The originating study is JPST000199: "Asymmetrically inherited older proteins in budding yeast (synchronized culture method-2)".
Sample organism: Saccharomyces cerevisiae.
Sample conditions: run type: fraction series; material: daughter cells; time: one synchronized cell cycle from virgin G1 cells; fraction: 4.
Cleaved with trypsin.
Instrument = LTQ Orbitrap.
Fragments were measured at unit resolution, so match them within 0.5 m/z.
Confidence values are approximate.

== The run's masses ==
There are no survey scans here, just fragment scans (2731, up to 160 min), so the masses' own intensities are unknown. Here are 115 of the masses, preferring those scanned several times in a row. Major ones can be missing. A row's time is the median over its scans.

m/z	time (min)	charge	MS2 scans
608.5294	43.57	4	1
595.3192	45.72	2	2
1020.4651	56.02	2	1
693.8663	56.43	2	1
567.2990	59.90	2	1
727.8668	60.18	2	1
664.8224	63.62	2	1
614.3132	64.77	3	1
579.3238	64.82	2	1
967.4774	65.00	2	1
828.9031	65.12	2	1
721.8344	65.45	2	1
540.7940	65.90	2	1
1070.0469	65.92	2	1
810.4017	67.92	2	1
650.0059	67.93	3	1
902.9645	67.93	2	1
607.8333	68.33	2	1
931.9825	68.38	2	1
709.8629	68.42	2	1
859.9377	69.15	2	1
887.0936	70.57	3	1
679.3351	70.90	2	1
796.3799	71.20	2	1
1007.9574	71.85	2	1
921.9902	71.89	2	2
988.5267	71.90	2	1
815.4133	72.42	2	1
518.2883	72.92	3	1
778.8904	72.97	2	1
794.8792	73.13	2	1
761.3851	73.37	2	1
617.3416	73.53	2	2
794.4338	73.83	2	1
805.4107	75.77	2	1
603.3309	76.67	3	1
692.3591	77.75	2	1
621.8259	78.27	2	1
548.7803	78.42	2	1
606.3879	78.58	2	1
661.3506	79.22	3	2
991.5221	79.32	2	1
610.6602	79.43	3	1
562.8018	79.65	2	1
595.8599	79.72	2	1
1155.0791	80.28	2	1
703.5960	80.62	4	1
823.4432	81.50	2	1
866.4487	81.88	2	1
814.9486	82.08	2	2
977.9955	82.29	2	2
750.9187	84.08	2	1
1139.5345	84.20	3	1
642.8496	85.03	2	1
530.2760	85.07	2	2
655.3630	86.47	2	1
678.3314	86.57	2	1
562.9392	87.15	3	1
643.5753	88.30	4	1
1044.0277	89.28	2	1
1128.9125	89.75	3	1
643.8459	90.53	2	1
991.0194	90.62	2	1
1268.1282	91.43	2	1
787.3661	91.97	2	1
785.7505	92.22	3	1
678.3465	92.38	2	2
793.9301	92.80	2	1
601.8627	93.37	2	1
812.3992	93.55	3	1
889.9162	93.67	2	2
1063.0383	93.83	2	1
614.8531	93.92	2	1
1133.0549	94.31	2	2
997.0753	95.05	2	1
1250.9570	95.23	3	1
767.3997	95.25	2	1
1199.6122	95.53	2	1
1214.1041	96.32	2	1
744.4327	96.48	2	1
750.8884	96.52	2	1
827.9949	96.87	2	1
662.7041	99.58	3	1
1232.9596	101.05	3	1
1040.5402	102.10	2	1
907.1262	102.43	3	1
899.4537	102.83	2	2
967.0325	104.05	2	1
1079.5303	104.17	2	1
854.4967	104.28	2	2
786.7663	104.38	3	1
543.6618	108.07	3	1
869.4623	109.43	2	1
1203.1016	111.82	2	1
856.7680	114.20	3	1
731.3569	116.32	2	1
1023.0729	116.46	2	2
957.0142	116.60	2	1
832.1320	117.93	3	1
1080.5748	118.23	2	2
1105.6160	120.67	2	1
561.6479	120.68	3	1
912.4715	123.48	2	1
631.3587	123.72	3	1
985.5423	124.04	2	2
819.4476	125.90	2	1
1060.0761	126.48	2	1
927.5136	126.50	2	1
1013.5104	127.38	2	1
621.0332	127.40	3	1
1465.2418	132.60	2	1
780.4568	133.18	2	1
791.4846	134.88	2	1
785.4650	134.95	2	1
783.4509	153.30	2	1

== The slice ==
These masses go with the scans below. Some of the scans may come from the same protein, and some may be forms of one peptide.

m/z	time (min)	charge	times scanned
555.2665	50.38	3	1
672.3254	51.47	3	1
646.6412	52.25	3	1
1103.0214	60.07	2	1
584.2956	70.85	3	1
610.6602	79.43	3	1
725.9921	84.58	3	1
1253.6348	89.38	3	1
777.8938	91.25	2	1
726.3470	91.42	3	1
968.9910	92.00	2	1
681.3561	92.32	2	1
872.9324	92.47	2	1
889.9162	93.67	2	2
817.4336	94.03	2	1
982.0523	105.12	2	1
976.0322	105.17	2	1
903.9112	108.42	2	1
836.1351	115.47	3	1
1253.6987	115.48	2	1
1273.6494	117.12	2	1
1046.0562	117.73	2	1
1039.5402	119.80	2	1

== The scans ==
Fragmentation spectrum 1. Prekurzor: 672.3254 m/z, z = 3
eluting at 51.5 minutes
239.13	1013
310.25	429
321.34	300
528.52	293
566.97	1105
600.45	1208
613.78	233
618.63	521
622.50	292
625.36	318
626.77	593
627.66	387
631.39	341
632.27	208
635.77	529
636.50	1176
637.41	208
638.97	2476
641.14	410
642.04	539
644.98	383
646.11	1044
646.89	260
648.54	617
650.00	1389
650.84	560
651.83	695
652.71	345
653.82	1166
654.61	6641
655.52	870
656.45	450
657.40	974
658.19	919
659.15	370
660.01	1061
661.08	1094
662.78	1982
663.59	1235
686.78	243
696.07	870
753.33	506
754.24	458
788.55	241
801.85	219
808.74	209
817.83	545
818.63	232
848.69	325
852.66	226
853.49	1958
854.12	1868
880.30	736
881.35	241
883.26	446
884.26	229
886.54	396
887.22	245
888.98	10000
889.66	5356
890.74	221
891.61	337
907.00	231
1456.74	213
Fragment matches: 566.97: y(10)++ | 631.39: y(11)++ | 696.07: y(12)++ | 753.33: y(13)++ | 817.83: y(14)++ | 853.49: y(15)++ | 888.98: y(16)++ | 638.97: y(17)+++ | 239.13: b(2) | 625.36: b(6) | 883.26: b(8) | 788.55: b(14)++ | 884.26: b(8) isotope
Peptide call: THAAEDEESEDNK[Label:13C(6)]LLSSK[Label:13C(6)]
Probability: 99%

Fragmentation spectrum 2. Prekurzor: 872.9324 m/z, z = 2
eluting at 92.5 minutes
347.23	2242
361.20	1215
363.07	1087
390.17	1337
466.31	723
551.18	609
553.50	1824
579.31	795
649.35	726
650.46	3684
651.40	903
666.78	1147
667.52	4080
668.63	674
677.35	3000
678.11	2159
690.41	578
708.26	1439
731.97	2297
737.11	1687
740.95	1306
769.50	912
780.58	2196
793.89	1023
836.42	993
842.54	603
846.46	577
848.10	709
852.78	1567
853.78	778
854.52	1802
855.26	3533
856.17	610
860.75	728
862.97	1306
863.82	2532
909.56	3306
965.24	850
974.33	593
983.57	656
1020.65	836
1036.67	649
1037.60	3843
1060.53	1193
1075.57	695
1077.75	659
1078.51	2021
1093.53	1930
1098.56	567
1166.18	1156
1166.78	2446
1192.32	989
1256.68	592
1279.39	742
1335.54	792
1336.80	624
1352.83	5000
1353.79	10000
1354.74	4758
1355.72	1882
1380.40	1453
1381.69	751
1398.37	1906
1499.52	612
Fragment matches: 466.31: y(4) | 553.50: y(5) | 667.52: y(6) | 780.58: y(7) | 909.56: y(8) | 1037.60: y(9) | 1166.78: y(10) | 1352.83: y(11) | 740.95: y(12)++ | 579.31: b(4) | 708.26: b(5) | 836.42: b(6) | 1078.51: b(8) | 649.35: y(6)-H2O | 650.46: y(6)-NH3 | 1020.65: y(9)-NH3 | 690.41: b(5)-H2O | 1060.53: b(8)-H2O | 551.18: a(4) | 863.82: p-H2O++ | 651.40: y(6)-NH3 isotope | 668.63: y(6) isotope
Peptide call: YTQWEQEINSLTAR[Label:13C(6)]
Probability: 99%

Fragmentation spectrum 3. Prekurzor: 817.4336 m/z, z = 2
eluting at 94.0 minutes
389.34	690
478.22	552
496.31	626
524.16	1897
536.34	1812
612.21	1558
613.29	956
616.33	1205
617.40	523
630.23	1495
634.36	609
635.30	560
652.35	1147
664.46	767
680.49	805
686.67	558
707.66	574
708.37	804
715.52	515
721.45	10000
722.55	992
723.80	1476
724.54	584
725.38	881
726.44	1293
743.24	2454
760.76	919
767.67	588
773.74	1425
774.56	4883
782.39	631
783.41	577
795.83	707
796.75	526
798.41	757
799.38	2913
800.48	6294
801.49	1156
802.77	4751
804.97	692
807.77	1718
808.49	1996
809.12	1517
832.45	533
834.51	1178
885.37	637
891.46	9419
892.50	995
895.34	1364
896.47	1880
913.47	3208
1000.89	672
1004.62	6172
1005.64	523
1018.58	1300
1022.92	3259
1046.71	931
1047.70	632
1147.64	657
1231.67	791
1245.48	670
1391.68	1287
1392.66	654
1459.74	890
Fragment matches: 389.34: y(3) | 536.34: y(4) | 664.46: y(5) | 721.45: y(6) | 834.51: y(7) | 891.46: y(8) | 1004.62: y(9) | 1231.67: y(11) | 616.33: y(11)++ | 630.23: b(6) | 743.24: b(7) | 800.48: b(8) | 913.47: b(9) | 1245.48: b(12) | 1459.74: b(14) | 612.21: b(6)-H2O | 725.38: b(7)-H2O | 782.39: b(8)-H2O | 896.47: b(9)-NH3 | 808.49: p-H2O++ | 722.55: y(6) isotope | 801.49: b(8) isotope | 892.50: y(8) isotope | 1005.64: y(9) isotope
Peptide call: SEGENIIGIGQFTIR
Probability: 99%

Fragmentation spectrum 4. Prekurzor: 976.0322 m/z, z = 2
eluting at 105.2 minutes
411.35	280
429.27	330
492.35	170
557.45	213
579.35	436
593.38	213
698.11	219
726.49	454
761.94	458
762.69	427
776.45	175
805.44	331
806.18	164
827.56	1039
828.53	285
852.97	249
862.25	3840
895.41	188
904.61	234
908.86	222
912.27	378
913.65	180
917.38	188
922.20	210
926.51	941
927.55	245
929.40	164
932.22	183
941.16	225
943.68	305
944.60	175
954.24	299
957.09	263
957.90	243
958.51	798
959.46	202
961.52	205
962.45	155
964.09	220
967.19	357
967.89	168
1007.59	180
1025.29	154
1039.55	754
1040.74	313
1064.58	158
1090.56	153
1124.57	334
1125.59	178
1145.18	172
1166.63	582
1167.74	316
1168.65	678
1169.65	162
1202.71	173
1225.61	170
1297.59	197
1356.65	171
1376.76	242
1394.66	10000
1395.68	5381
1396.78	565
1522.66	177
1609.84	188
Fragment matches: 492.35: y(4) | 579.35: y(5) | 726.49: y(6) | 827.56: y(7) | 926.51: y(8) | 1039.55: y(9) | 1168.65: y(10) | 1394.66: y(12) | 698.11: y(12)++ | 761.94: y(13)++ | 805.44: y(14)++ | 862.25: y(15)++ | 429.27: b(4) | 557.45: b(5) | 1124.57: b(10) | 1376.76: y(12)-H2O | 411.35: b(4)-H2O | 967.19: p-H2O++ | 828.53: y(7) isotope | 927.55: y(8) isotope | 1040.74: y(9) isotope | 1125.59: b(10) isotope | 1169.65: y(10) isotope | 1395.68: y(12) isotope
Peptide call: LDISKPEEIVTFSGFLR
Probability: 99%

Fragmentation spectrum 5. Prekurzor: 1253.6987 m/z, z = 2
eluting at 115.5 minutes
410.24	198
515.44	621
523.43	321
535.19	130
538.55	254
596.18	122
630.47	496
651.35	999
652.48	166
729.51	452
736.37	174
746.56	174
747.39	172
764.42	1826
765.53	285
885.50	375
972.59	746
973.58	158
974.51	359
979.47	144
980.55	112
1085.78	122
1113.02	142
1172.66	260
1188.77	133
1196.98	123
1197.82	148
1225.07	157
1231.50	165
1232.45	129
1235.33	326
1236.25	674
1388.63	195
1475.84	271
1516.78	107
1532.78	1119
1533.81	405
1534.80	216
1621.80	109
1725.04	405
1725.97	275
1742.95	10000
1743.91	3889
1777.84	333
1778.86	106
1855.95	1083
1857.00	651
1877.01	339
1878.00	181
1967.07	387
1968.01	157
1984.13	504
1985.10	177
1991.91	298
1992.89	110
Fragment matches: 515.44: y(4) | 729.51: y(6) | 885.50: y(8) | 972.59: y(9) | 1172.66: y(11) | 1475.84: y(14) | 1532.78: y(15) | 1742.95: y(17) | 1855.95: y(18) | 1984.13: y(19) | 523.43: b(6) | 651.35: b(7) | 764.42: b(8) | 974.51: b(10) | 1777.84: b(19) | 1877.01: b(20) | 1991.91: b(21) | 1725.04: y(17)-H2O | 1967.07: y(19)-NH3 | 652.48: b(7) isotope | 765.53: b(8) isotope | 973.58: y(9) isotope | 1533.81: y(15) isotope | 1743.91: y(17) isotope | 1778.86: b(19) isotope | 1857.00: y(18) isotope | 1878.00: b(20) isotope | 1968.01: y(19)-NH3 isotope | 1985.10: y(19) isotope | 1992.89: b(21) isotope
Peptide call: IPAAAVQIPIGSESSLSGVVDLINR
Probability: 99%

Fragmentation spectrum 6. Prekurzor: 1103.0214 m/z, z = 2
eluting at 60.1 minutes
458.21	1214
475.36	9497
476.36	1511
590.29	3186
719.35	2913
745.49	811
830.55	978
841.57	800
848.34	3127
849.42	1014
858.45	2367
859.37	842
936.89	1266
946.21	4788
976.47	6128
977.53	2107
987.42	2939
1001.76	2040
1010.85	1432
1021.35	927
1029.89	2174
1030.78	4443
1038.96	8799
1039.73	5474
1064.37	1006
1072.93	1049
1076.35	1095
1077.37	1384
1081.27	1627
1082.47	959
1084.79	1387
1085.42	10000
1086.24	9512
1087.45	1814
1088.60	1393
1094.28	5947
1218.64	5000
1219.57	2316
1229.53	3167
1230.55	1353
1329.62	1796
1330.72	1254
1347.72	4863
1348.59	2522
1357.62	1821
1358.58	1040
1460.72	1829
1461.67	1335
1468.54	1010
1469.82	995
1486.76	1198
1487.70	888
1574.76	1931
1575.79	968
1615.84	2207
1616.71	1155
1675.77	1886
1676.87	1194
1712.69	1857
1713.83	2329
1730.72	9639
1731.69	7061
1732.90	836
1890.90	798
Fragment matches: 475.36: y(3) | 590.29: y(4) | 719.35: y(5) | 848.34: y(6) | 976.47: y(7) | 1218.64: y(9) | 1347.72: y(10) | 1460.72: y(11) | 1574.76: y(12) | 1675.77: y(13) | 1890.90: y(15) | 946.21: y(15)++ | 1038.96: y(17)++ | 745.49: b(7) | 858.45: b(8) | 987.42: b(9) | 1229.53: b(11) | 1357.62: b(12) | 1486.76: b(13) | 1615.84: b(14) | 1730.72: b(15) | 458.21: y(3)-NH3 | 1329.62: y(10)-H2O | 841.57: b(8)-NH3 | 1469.82: b(13)-NH3 | 1713.83: b(15)-NH3 | 830.55: a(8) | 1094.28: p-H2O++ | 476.36: y(3) isotope | 849.42: y(6) isotope | 859.37: b(8) isotope | 977.53: y(7) isotope | 1219.57: y(9) isotope | 1230.55: b(11) isotope | 1330.72: y(10)-H2O isotope | 1348.59: y(10) isotope | 1358.58: b(12) isotope | 1461.67: y(11) isotope | 1487.70: b(13) isotope | 1575.79: y(12) isotope | 1616.71: b(14) isotope | 1676.87: y(13) isotope | 1731.69: b(15) isotope
Peptide call: KGESQTNIEIEKEEDWNR
Probability: 99%

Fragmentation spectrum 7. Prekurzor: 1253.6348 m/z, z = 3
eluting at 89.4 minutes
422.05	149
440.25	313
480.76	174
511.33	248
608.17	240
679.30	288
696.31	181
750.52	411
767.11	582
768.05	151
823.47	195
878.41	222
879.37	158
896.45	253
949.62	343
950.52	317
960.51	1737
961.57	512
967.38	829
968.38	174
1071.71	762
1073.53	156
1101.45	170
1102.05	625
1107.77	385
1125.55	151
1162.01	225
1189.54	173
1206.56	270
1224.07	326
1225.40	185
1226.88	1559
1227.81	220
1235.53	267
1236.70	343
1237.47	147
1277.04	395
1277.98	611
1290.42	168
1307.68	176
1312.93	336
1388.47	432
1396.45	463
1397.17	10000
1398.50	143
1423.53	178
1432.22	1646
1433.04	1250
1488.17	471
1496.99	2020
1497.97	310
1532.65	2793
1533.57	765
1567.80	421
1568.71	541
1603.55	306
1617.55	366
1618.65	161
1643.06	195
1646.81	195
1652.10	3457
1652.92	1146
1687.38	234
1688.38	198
Fragment matches: 960.51: y(8) | 1532.65: y(13) | 1071.71: y(20)++ | 1226.88: y(24)++ | 1277.04: y(25)++ | 1312.93: y(26)++ | 1397.17: y(28)++ | 1432.22: y(29)++ | 1567.80: y(32)++ | 1603.55: y(33)++ | 1652.10: y(34)++ | 1687.38: y(35)++ | 896.45: b(9) | 967.38: b(10) | 1206.56: b(13) | 1617.55: b(18) | 608.17: b(6)-NH3 | 679.30: b(7)-NH3 | 878.41: b(9)-H2O | 1496.99: y(30)++ or b(32)++ | 879.37: b(9)-H2O isotope | 961.57: y(8) isotope | 968.38: b(10) isotope | 1533.57: y(13) isotope | 1618.65: b(18) isotope
Peptide call: QEQAPAAAEAPAATPAAAPASAAVLPTNFLPPPQHNDR
Probability: 90%

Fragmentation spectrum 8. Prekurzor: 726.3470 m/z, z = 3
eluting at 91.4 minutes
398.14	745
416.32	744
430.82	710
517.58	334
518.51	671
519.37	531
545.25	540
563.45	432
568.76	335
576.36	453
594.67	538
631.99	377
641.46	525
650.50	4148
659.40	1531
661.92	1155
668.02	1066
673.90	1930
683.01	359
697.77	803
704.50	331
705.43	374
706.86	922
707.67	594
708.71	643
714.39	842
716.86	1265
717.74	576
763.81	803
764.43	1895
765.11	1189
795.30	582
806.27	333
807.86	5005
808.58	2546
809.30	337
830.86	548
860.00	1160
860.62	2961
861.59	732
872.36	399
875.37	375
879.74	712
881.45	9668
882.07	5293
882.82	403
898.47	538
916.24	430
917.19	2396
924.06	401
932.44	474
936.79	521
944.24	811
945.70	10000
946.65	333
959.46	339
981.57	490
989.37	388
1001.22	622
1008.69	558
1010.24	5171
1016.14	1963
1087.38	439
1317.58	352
Fragment matches: 898.47: y(7) | 706.86: y(11)++ | 764.43: y(12)++ | 807.86: y(13)++ | 881.45: y(14)++ | 917.19: y(15)++ | 945.70: y(16)++ | 1010.24: y(17)++ | 673.90: y(17)+++ | 697.77: y(18)+++ | 416.32: b(5) | 563.45: b(6) | 545.25: b(6)-H2O | 860.62: b(9)-H2O | 650.50: y(10)++ or b(7) | 861.59: b(9)-H2O isotope
Peptide call: SAEGAFSDIYTHPELFVC[Carbamidomethyl]K[Label:13C(6)]
Probability: 99%

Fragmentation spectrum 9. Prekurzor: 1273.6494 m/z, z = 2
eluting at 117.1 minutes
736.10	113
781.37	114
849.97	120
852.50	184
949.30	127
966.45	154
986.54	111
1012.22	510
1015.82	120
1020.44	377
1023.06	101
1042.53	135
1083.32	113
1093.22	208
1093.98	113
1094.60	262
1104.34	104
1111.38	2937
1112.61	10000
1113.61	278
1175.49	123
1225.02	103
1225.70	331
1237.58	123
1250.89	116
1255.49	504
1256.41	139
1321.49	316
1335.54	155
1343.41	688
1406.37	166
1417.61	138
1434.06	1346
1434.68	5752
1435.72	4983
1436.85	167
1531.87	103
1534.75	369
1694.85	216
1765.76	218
Fragment matches: 1112.61: y(10) | 1225.70: y(11) | 1435.72: y(13) | 1534.75: y(14) | 1694.85: y(15) | 1765.76: y(16) | 1012.22: b(8) | 1111.38: b(9) | 1321.49: b(11) | 1434.68: b(12) | 1093.22: b(9)-H2O | 1113.61: y(10) isotope | 1436.85: y(13) isotope
Peptide call: VC[Carbamidomethyl]QYMVAC[Carbamidomethyl]VPLLPPPEDVAFLK
Probability: 90%

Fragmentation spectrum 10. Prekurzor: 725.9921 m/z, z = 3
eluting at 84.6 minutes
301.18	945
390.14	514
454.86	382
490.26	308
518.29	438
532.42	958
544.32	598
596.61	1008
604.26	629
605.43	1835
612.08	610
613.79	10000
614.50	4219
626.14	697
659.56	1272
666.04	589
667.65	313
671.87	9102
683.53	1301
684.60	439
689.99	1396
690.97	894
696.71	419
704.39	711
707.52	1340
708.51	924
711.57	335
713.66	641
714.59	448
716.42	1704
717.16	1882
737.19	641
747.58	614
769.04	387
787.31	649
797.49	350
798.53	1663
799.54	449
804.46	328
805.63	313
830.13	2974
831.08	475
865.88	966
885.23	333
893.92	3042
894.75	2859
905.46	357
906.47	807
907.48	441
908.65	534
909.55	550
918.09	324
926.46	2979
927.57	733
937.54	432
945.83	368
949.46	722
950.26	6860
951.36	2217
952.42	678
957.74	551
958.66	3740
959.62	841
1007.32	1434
Fragment matches: 683.53: y(5) | 798.53: y(6) | 926.46: y(7) | 532.42: y(8)++ | 613.79: y(9)++ | 830.13: y(12)++ | 865.88: y(13)++ | 893.92: y(14)++ | 596.61: y(14)+++ | 958.66: y(15)++ | 1007.32: y(16)++ | 390.14: b(3) | 518.29: b(5) | 704.39: b(6) | 950.26: b(8) | 689.99: b(11)++ | 684.60: y(5) isotope | 799.54: y(6) isotope | 927.57: y(7) isotope | 951.36: b(8) isotope
Peptide call: YPEGAWMDYHQDFNLQR[Label:13C(6)]
Probability: 99%

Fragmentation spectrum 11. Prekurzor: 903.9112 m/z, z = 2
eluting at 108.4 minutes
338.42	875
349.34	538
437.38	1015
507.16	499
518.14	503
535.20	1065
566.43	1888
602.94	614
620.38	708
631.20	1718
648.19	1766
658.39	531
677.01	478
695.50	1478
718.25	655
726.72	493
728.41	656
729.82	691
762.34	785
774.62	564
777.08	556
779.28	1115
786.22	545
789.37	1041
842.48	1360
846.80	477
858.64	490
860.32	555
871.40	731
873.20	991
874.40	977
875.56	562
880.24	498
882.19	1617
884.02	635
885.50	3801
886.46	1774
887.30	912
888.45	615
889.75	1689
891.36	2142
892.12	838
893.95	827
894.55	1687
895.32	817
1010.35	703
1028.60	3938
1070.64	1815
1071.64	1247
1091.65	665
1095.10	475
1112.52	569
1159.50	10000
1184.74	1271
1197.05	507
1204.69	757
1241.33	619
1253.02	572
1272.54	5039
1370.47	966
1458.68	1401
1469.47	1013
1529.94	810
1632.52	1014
Fragment matches: 338.42: y(2) | 437.38: y(3) | 566.43: y(4) | 695.50: y(5) | 842.48: y(6) | 1028.60: y(8) | 1159.50: y(9) | 1272.54: y(10) | 1458.68: y(11) | 729.82: y(11)++ | 1529.94: y(12) | 349.34: b(3) | 535.20: b(4) | 648.19: b(5) | 779.28: b(6) | 1112.52: b(9) | 1241.33: b(10) | 1370.47: b(11) | 1469.47: b(12) | 1632.52: b(13) | 1010.35: y(8)-H2O | 518.14: b(4)-NH3 | 631.20: b(5)-NH3 | 762.34: b(6)-NH3 | 891.36: b(7)-NH3 | 507.16: a(4) | 620.38: a(5)
Peptide call: YNAWIMEGFEEVYR
Probability: 98%

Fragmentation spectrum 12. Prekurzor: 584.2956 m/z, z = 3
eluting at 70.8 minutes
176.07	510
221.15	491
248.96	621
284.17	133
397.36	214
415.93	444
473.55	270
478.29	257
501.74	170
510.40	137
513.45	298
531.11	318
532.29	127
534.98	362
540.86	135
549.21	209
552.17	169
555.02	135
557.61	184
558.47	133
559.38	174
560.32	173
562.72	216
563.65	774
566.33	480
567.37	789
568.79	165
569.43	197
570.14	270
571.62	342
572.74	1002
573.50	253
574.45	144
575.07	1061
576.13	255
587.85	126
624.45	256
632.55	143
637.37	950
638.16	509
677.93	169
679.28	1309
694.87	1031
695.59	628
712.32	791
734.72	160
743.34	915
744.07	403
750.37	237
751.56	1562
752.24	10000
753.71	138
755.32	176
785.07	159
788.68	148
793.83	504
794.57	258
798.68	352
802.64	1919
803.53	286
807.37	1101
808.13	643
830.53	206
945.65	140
Fragment matches: 830.53: y(7) | 415.93: y(7)++ | 473.55: y(8)++ | 637.37: y(11)++ | 694.87: y(12)++ | 752.24: y(13)++ | 802.64: y(14)++ | 478.29: b(4) | 221.15: a(2)
Peptide call: FTNDVNDDSLNIIHK[Label:13C(6)]
Probability: 99%

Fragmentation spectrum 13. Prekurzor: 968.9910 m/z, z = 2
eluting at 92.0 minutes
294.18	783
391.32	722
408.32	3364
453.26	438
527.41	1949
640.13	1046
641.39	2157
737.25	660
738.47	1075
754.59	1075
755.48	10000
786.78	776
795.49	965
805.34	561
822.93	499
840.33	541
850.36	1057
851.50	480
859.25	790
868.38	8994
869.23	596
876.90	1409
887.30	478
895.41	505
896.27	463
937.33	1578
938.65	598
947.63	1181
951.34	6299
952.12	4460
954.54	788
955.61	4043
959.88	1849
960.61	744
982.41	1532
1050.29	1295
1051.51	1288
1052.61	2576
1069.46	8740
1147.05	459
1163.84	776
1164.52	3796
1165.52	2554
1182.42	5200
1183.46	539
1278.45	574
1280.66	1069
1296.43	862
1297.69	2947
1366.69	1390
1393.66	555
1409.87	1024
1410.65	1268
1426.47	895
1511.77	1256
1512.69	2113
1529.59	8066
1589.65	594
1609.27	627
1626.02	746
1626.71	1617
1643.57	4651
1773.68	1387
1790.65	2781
Fragment matches: 527.41: y(4) | 641.39: y(5) | 755.48: y(6) | 955.61: y(8) | 1297.69: y(11) | 1426.47: y(12) | 1589.65: y(13) | 795.49: y(13)++ | 876.90: y(14)++ | 640.13: b(5) | 982.41: b(8) | 1296.43: b(11) | 1410.65: b(12) | 938.65: y(8)-NH3 | 1280.66: y(11)-NH3 | 737.25: b(6)-H2O | 1164.52: b(10)-H2O | 1278.45: b(11)-H2O | 1393.66: b(12)-NH3 | 840.33: a(7) | 954.54: a(8) | 850.36: b(7)-H2O or y(7)-H2O | 868.38: y(7) or b(7) | 1052.61: y(9)-NH3 or b(9)-NH3 | 1069.46: y(9) or b(9) | 1182.42: b(10) or y(10) | 959.88: p-H2O++
Peptide call: AIYYEDINSINNLNFK[Label:13C(6)]
Probability: 99%

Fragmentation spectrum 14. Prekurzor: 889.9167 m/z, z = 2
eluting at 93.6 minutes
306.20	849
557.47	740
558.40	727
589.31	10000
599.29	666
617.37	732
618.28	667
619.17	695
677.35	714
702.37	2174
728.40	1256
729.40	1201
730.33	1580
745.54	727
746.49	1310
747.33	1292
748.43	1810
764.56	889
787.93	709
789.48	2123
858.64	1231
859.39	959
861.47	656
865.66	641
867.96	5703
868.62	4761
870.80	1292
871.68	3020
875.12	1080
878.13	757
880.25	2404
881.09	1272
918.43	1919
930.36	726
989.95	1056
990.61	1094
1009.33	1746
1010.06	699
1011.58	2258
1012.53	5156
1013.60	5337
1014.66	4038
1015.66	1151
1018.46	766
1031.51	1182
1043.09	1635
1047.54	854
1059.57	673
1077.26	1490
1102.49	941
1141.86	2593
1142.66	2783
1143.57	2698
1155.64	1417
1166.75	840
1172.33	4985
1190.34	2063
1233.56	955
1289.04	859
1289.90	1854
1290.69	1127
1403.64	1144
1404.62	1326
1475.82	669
Fragment matches: 306.20: y(2) | 589.31: y(5) | 702.37: y(6) | 789.48: y(7) | 918.43: y(8) | 1031.51: y(9) | 1102.49: y(10) | 1233.56: y(11) | 617.37: y(11)++ | 1403.64: y(13) | 677.35: b(7) | 748.43: b(8) | 861.47: b(9) | 990.61: b(10) | 730.33: b(8)-H2O | 1059.57: b(11)-H2O
Peptide call: SGAC[Carbamidomethyl]AVMALESIPADMR
Probability: 98%

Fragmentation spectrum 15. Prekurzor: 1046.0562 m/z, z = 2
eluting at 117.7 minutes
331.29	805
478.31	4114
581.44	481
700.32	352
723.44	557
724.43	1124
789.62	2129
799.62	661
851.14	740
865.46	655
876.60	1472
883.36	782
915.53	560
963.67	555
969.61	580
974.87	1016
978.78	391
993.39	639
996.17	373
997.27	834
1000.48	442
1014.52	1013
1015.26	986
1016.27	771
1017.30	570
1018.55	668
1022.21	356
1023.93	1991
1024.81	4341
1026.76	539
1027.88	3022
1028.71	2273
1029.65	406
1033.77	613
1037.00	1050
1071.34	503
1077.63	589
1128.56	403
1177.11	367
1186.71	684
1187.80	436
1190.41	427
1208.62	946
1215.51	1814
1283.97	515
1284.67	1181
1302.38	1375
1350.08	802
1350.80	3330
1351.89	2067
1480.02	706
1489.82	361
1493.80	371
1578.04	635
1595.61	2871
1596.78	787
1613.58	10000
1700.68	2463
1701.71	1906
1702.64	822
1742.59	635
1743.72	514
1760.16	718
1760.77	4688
Fragment matches: 331.29: y(3) | 478.31: y(4) | 789.62: y(7) | 876.60: y(8) | 963.67: y(9) | 1077.63: y(10) | 1208.62: y(11) | 883.36: b(8) | 1014.52: b(9) | 1128.56: b(10) | 1215.51: b(11) | 1302.38: b(12) | 1613.58: b(15) | 1760.77: b(16) | 1190.41: y(11)-H2O | 865.46: b(8)-H2O | 1284.67: b(12)-H2O | 1595.61: b(15)-H2O | 1037.00: p-H2O++
Peptide call: VLEVVETLMNSSPTIFPSK
Probability: 90%

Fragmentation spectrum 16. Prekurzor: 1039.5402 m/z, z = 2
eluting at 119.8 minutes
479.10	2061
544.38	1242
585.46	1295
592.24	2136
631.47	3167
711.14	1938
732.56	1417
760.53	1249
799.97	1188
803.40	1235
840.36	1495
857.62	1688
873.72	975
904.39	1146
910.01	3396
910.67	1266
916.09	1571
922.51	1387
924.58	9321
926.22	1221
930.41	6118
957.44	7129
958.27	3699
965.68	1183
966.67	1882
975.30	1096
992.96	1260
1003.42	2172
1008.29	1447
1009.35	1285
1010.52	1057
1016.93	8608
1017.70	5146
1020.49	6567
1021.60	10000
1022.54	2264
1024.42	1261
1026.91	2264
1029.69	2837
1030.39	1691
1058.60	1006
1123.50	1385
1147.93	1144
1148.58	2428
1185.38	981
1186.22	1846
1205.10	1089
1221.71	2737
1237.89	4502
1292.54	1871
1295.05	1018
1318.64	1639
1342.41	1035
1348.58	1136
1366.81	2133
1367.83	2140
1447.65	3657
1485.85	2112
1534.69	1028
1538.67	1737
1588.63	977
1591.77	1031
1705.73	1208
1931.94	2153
Fragment matches: 544.38: y(5) | 631.47: y(6) | 760.53: y(7) | 930.41: y(9) | 1058.60: y(10) | 1221.71: y(11) | 1292.54: y(12) | 1538.67: y(14) | 924.58: y(17)++ | 1020.49: b(9) | 1148.58: b(10) | 1318.64: b(12) | 1447.65: b(13) | 1534.69: b(14) | 1591.77: b(15) | 1705.73: b(16) | 1931.94: b(18) | 1030.39: p-H2O++
Peptide call: MVPIVDMAYQGLESGNLLK
Probability: 99%

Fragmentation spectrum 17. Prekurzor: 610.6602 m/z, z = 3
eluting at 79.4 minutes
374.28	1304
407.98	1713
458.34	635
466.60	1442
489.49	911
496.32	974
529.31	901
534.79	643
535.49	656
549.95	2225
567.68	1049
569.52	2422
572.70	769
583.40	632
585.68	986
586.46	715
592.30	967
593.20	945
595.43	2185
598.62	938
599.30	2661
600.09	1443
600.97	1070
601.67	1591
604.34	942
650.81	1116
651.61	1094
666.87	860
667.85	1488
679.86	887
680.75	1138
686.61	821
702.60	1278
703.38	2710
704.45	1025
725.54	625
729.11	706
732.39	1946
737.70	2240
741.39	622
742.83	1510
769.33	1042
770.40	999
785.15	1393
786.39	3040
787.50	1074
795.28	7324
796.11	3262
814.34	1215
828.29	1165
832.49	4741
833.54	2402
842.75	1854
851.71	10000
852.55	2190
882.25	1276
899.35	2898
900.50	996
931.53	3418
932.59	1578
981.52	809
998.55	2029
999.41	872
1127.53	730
Fragment matches: 374.28: y(3) | 604.34: y(5) | 703.38: y(6) | 832.49: y(7) | 931.53: y(8) | 466.60: y(8)++ | 679.86: y(11)++ | 737.70: y(12)++ | 795.28: y(13)++ | 851.71: y(14)++ | 786.39: b(6) | 998.55: b(8) | 1127.53: b(9) | 583.40: b(5)-NH3 | 769.33: b(6)-NH3 | 704.45: y(6) isotope | 787.50: b(6) isotope | 833.54: y(7) isotope | 932.59: y(8) isotope | 999.41: b(8) isotope
Peptide call: KLDDQWLVEVDDKVK
Probability: 99%

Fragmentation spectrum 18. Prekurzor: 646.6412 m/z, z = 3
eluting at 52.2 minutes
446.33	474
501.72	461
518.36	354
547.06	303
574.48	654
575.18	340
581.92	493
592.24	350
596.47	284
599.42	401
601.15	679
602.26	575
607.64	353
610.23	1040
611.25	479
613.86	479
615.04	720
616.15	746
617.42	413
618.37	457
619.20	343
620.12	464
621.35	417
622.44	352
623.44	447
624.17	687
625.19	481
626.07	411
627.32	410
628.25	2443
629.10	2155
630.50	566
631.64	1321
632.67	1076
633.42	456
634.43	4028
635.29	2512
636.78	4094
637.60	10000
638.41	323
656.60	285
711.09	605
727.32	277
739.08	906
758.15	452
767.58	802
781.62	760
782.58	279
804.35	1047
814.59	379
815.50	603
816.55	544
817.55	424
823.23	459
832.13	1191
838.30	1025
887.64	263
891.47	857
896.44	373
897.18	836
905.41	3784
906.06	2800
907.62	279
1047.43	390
Fragment matches: 618.37: y(5) | 891.47: y(8) | 767.58: y(14)++ | 832.13: y(15)++ | 905.41: y(16)++ | 518.36: b(4) | 1047.43: b(9) | 804.35: y(7) or b(7)
Peptide call: KFEIDNGNESGEEDVKK
Probability: 99%

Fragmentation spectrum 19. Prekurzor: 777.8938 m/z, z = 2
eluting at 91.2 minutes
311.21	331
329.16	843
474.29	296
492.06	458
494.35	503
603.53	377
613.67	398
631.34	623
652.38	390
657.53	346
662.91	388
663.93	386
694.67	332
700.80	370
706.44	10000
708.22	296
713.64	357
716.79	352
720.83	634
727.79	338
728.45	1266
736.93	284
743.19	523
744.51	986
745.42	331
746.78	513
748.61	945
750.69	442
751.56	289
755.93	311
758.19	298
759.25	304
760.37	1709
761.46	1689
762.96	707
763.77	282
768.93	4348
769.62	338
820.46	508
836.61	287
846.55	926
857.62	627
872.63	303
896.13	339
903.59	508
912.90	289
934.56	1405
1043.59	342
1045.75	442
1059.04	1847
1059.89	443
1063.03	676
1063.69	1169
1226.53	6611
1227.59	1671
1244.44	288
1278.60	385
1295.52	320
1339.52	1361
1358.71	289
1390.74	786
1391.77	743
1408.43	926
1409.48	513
Fragment matches: 494.35: y(4) | 657.53: y(5) | 820.46: y(6) | 934.56: y(7) | 1063.69: y(8) | 1226.53: y(9) | 1339.52: y(10) | 720.83: y(11)++ | 329.16: b(3) | 492.06: b(4) | 311.21: b(3)-H2O | 474.29: b(4)-H2O | 768.93: p-H2O++ | 1227.59: y(9) isotope
Peptide call: NTIYENYYDLIK[Label:13C(6)]
Probability: 99%

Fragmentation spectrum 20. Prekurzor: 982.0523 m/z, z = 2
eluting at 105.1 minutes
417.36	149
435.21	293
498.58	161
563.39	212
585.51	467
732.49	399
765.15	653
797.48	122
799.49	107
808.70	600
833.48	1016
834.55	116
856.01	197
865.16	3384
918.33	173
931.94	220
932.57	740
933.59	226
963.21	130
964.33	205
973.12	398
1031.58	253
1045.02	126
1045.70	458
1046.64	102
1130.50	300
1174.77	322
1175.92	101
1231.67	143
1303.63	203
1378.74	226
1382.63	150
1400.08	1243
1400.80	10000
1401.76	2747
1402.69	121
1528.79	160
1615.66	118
Fragment matches: 585.51: y(5) | 732.49: y(6) | 833.48: y(7) | 932.57: y(8) | 1045.70: y(9) | 1174.77: y(10) | 1303.63: y(11) | 1400.80: y(12) | 563.39: b(5) | 1031.58: b(9) | 1130.50: b(10) | 1231.67: b(11) | 1378.74: b(12) | 973.12: p-H2O++ | 834.55: y(7) isotope | 933.59: y(8) isotope | 1046.64: y(9) isotope | 1175.92: y(10) isotope | 1401.76: y(12) isotope
Peptide call: LDISK[Label:13C(6)]PEEIVTFSGFLR[Label:13C(6)]
Probability: 99%

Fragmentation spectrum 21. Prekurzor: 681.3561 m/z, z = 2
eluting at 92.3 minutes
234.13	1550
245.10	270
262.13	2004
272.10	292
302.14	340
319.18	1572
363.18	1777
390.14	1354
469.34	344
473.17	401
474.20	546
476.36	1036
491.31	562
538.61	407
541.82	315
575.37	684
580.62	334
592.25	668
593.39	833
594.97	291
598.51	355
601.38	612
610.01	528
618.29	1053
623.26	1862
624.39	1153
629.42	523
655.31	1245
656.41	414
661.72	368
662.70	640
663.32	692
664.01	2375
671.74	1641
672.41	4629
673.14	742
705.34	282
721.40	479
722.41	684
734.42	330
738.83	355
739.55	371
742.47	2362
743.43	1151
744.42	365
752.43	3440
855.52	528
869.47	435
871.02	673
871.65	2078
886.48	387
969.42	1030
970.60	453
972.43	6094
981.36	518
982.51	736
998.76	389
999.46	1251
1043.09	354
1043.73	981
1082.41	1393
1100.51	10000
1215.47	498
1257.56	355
Fragment matches: 629.42: y(5) | 871.65: y(7) | 972.43: y(8) | 1043.73: y(9) | 1100.51: y(10) | 262.13: b(2) | 319.18: b(3) | 390.14: b(4) | 491.31: b(5) | 245.10: b(2)-NH3 | 302.14: b(3)-NH3 | 473.17: b(5)-H2O | 474.20: b(5)-NH3 | 234.13: a(2) | 705.34: a(7) | 672.41: p-H2O++
Peptide call: NFGATLEFITDK[Label:13C(6)]
Probability: 99%

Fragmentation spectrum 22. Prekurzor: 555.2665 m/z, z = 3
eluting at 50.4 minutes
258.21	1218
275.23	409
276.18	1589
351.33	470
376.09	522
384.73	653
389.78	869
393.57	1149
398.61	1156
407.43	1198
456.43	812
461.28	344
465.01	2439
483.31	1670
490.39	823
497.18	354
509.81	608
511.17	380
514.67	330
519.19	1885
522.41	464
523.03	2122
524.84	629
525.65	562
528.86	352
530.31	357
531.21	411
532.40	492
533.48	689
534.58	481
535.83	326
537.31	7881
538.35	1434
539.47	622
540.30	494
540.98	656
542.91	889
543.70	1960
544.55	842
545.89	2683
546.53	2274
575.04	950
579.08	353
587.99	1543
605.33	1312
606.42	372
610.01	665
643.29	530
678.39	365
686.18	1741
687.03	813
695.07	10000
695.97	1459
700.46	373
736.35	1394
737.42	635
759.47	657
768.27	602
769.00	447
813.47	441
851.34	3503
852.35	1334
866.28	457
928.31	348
Fragment matches: 276.18: y(2) | 490.39: y(4) | 605.33: y(5) | 736.35: y(6) | 851.34: y(7) | 643.29: b(5) | 700.46: b(6) | 813.47: b(7) | 407.43: b(7)++ | 465.01: b(8)++ | 530.31: b(9)++ | 587.99: b(10)++ | 695.07: b(12)++ | 258.21: b(4)++ or y(2)-H2O | 606.42: y(5) isotope | 737.42: y(6) isotope | 852.35: y(7) isotope
Peptide call: KKEEQGIDMDVDEK
Probability: 99%

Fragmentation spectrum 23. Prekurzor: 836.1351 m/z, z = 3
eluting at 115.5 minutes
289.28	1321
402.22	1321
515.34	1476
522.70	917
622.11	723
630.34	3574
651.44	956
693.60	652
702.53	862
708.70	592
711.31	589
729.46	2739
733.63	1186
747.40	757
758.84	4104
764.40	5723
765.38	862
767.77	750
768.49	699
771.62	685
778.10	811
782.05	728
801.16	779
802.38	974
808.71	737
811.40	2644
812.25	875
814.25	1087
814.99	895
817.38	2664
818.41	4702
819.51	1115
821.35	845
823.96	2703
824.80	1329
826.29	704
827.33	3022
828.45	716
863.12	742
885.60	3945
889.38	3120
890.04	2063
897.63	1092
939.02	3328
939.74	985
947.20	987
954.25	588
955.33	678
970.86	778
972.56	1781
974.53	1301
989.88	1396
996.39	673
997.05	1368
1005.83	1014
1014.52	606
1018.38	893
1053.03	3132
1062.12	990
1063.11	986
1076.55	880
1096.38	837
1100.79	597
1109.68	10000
The same neutral mass as scan 5, at another charge and at about the same time. Shared peaks include that scan's b(7), b(8), b(10), y(4), y(6), y(8) and y(9).
Fragment matches: 289.28: y(2) | 402.22: y(3) | 515.34: y(4) | 630.34: y(5) | 729.46: y(6) | 885.60: y(8) | 972.56: y(9) | 651.44: b(7) | 764.40: b(8) | 974.53: b(10) | 889.38: b(19)++ | 939.02: b(20)++ | 1053.03: b(22)++ | 1109.68: b(23)++ | 863.12: y(17)-H2O++ | 747.40: b(8)-NH3 | 1014.52: b(11)-NH3 | 702.53: b(15)-H2O++ | 758.84: b(16)-H2O++ | 811.40: b(17)++ or y(7)-NH3 | 765.38: b(8) isotope
Peptide call: IPAAAVQIPIGSESSLSGVVDLINR
Probability: 90%

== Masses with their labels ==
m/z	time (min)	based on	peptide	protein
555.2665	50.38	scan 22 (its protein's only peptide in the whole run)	KKEEQGIDMDVDEK	YBL028C (rests on one peptide)
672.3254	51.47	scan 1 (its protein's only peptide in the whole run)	THAAEDEESEDNK[Label:13C(6)]LLSSK[Label:13C(6)]	COG6 (rests on one peptide)
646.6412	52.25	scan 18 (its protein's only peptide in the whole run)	KFEIDNGNESGEEDVKK	TRM44 (rests on one peptide)
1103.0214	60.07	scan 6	KGESQTNIEIEKEEDWNR	CCT3
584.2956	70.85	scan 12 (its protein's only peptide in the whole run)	FTNDVNDDSLNIIHK[Label:13C(6)]	TIP41 (rests on one peptide)
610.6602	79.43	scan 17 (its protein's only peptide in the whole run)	KLDDQWLVEVDDKVK	RRS1 (rests on one peptide)
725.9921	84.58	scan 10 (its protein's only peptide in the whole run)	YPEGAWMDYHQDFNLQR[Label:13C(6)]	MAP2 (rests on one peptide)
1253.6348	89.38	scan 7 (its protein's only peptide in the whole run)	QEQAPAAAEAPAATPAAAPASAAVLPTNFLPPPQHNDR	SLA1 (rests on one peptide)
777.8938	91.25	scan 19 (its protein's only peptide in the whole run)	NTIYENYYDLIK[Label:13C(6)]	VPS51 (rests on one peptide)
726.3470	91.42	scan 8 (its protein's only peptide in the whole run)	SAEGAFSDIYTHPELFVC[Carbamidomethyl]K[Label:13C(6)]	RIX1 (rests on one peptide)
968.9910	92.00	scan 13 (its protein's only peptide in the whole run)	AIYYEDINSINNLNFK[Label:13C(6)]	NUP133 (rests on one peptide)
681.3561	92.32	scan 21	NFGATLEFITDK[Label:13C(6)]	SUP45
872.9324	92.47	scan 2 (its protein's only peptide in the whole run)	YTQWEQEINSLTAR[Label:13C(6)]	RNA14 (rests on one peptide)
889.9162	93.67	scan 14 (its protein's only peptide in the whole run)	SGAC[Carbamidomethyl]AVMALESIPADMR	SNZ1 (rests on one peptide)
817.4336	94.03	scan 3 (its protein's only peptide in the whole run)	SEGENIIGIGQFTIR	RKM2 (rests on one peptide)
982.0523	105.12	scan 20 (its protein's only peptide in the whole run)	LDISK[Label:13C(6)]PEEIVTFSGFLR[Label:13C(6)]	AYR1 (rests on one peptide)
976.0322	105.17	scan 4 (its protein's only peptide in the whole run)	LDISKPEEIVTFSGFLR	AYR1 (rests on one peptide)
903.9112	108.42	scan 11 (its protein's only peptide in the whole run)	YNAWIMEGFEEVYR	BUD32 (rests on one peptide)
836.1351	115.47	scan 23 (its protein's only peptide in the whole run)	IPAAAVQIPIGSESSLSGVVDLINR	MEF1 (rests on one peptide)
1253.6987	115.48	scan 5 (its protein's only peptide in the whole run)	IPAAAVQIPIGSESSLSGVVDLINR	MEF1 (rests on one peptide)
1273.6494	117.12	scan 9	VC[Carbamidomethyl]QYMVAC[Carbamidomethyl]VPLLPPPEDVAFLK	RPN1
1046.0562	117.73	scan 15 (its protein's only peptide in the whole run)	VLEVVETLMNSSPTIFPSK	CDC24 (rests on one peptide)
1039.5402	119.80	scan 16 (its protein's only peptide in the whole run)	MVPIVDMAYQGLESGNLLK	AAT1 (rests on one peptide)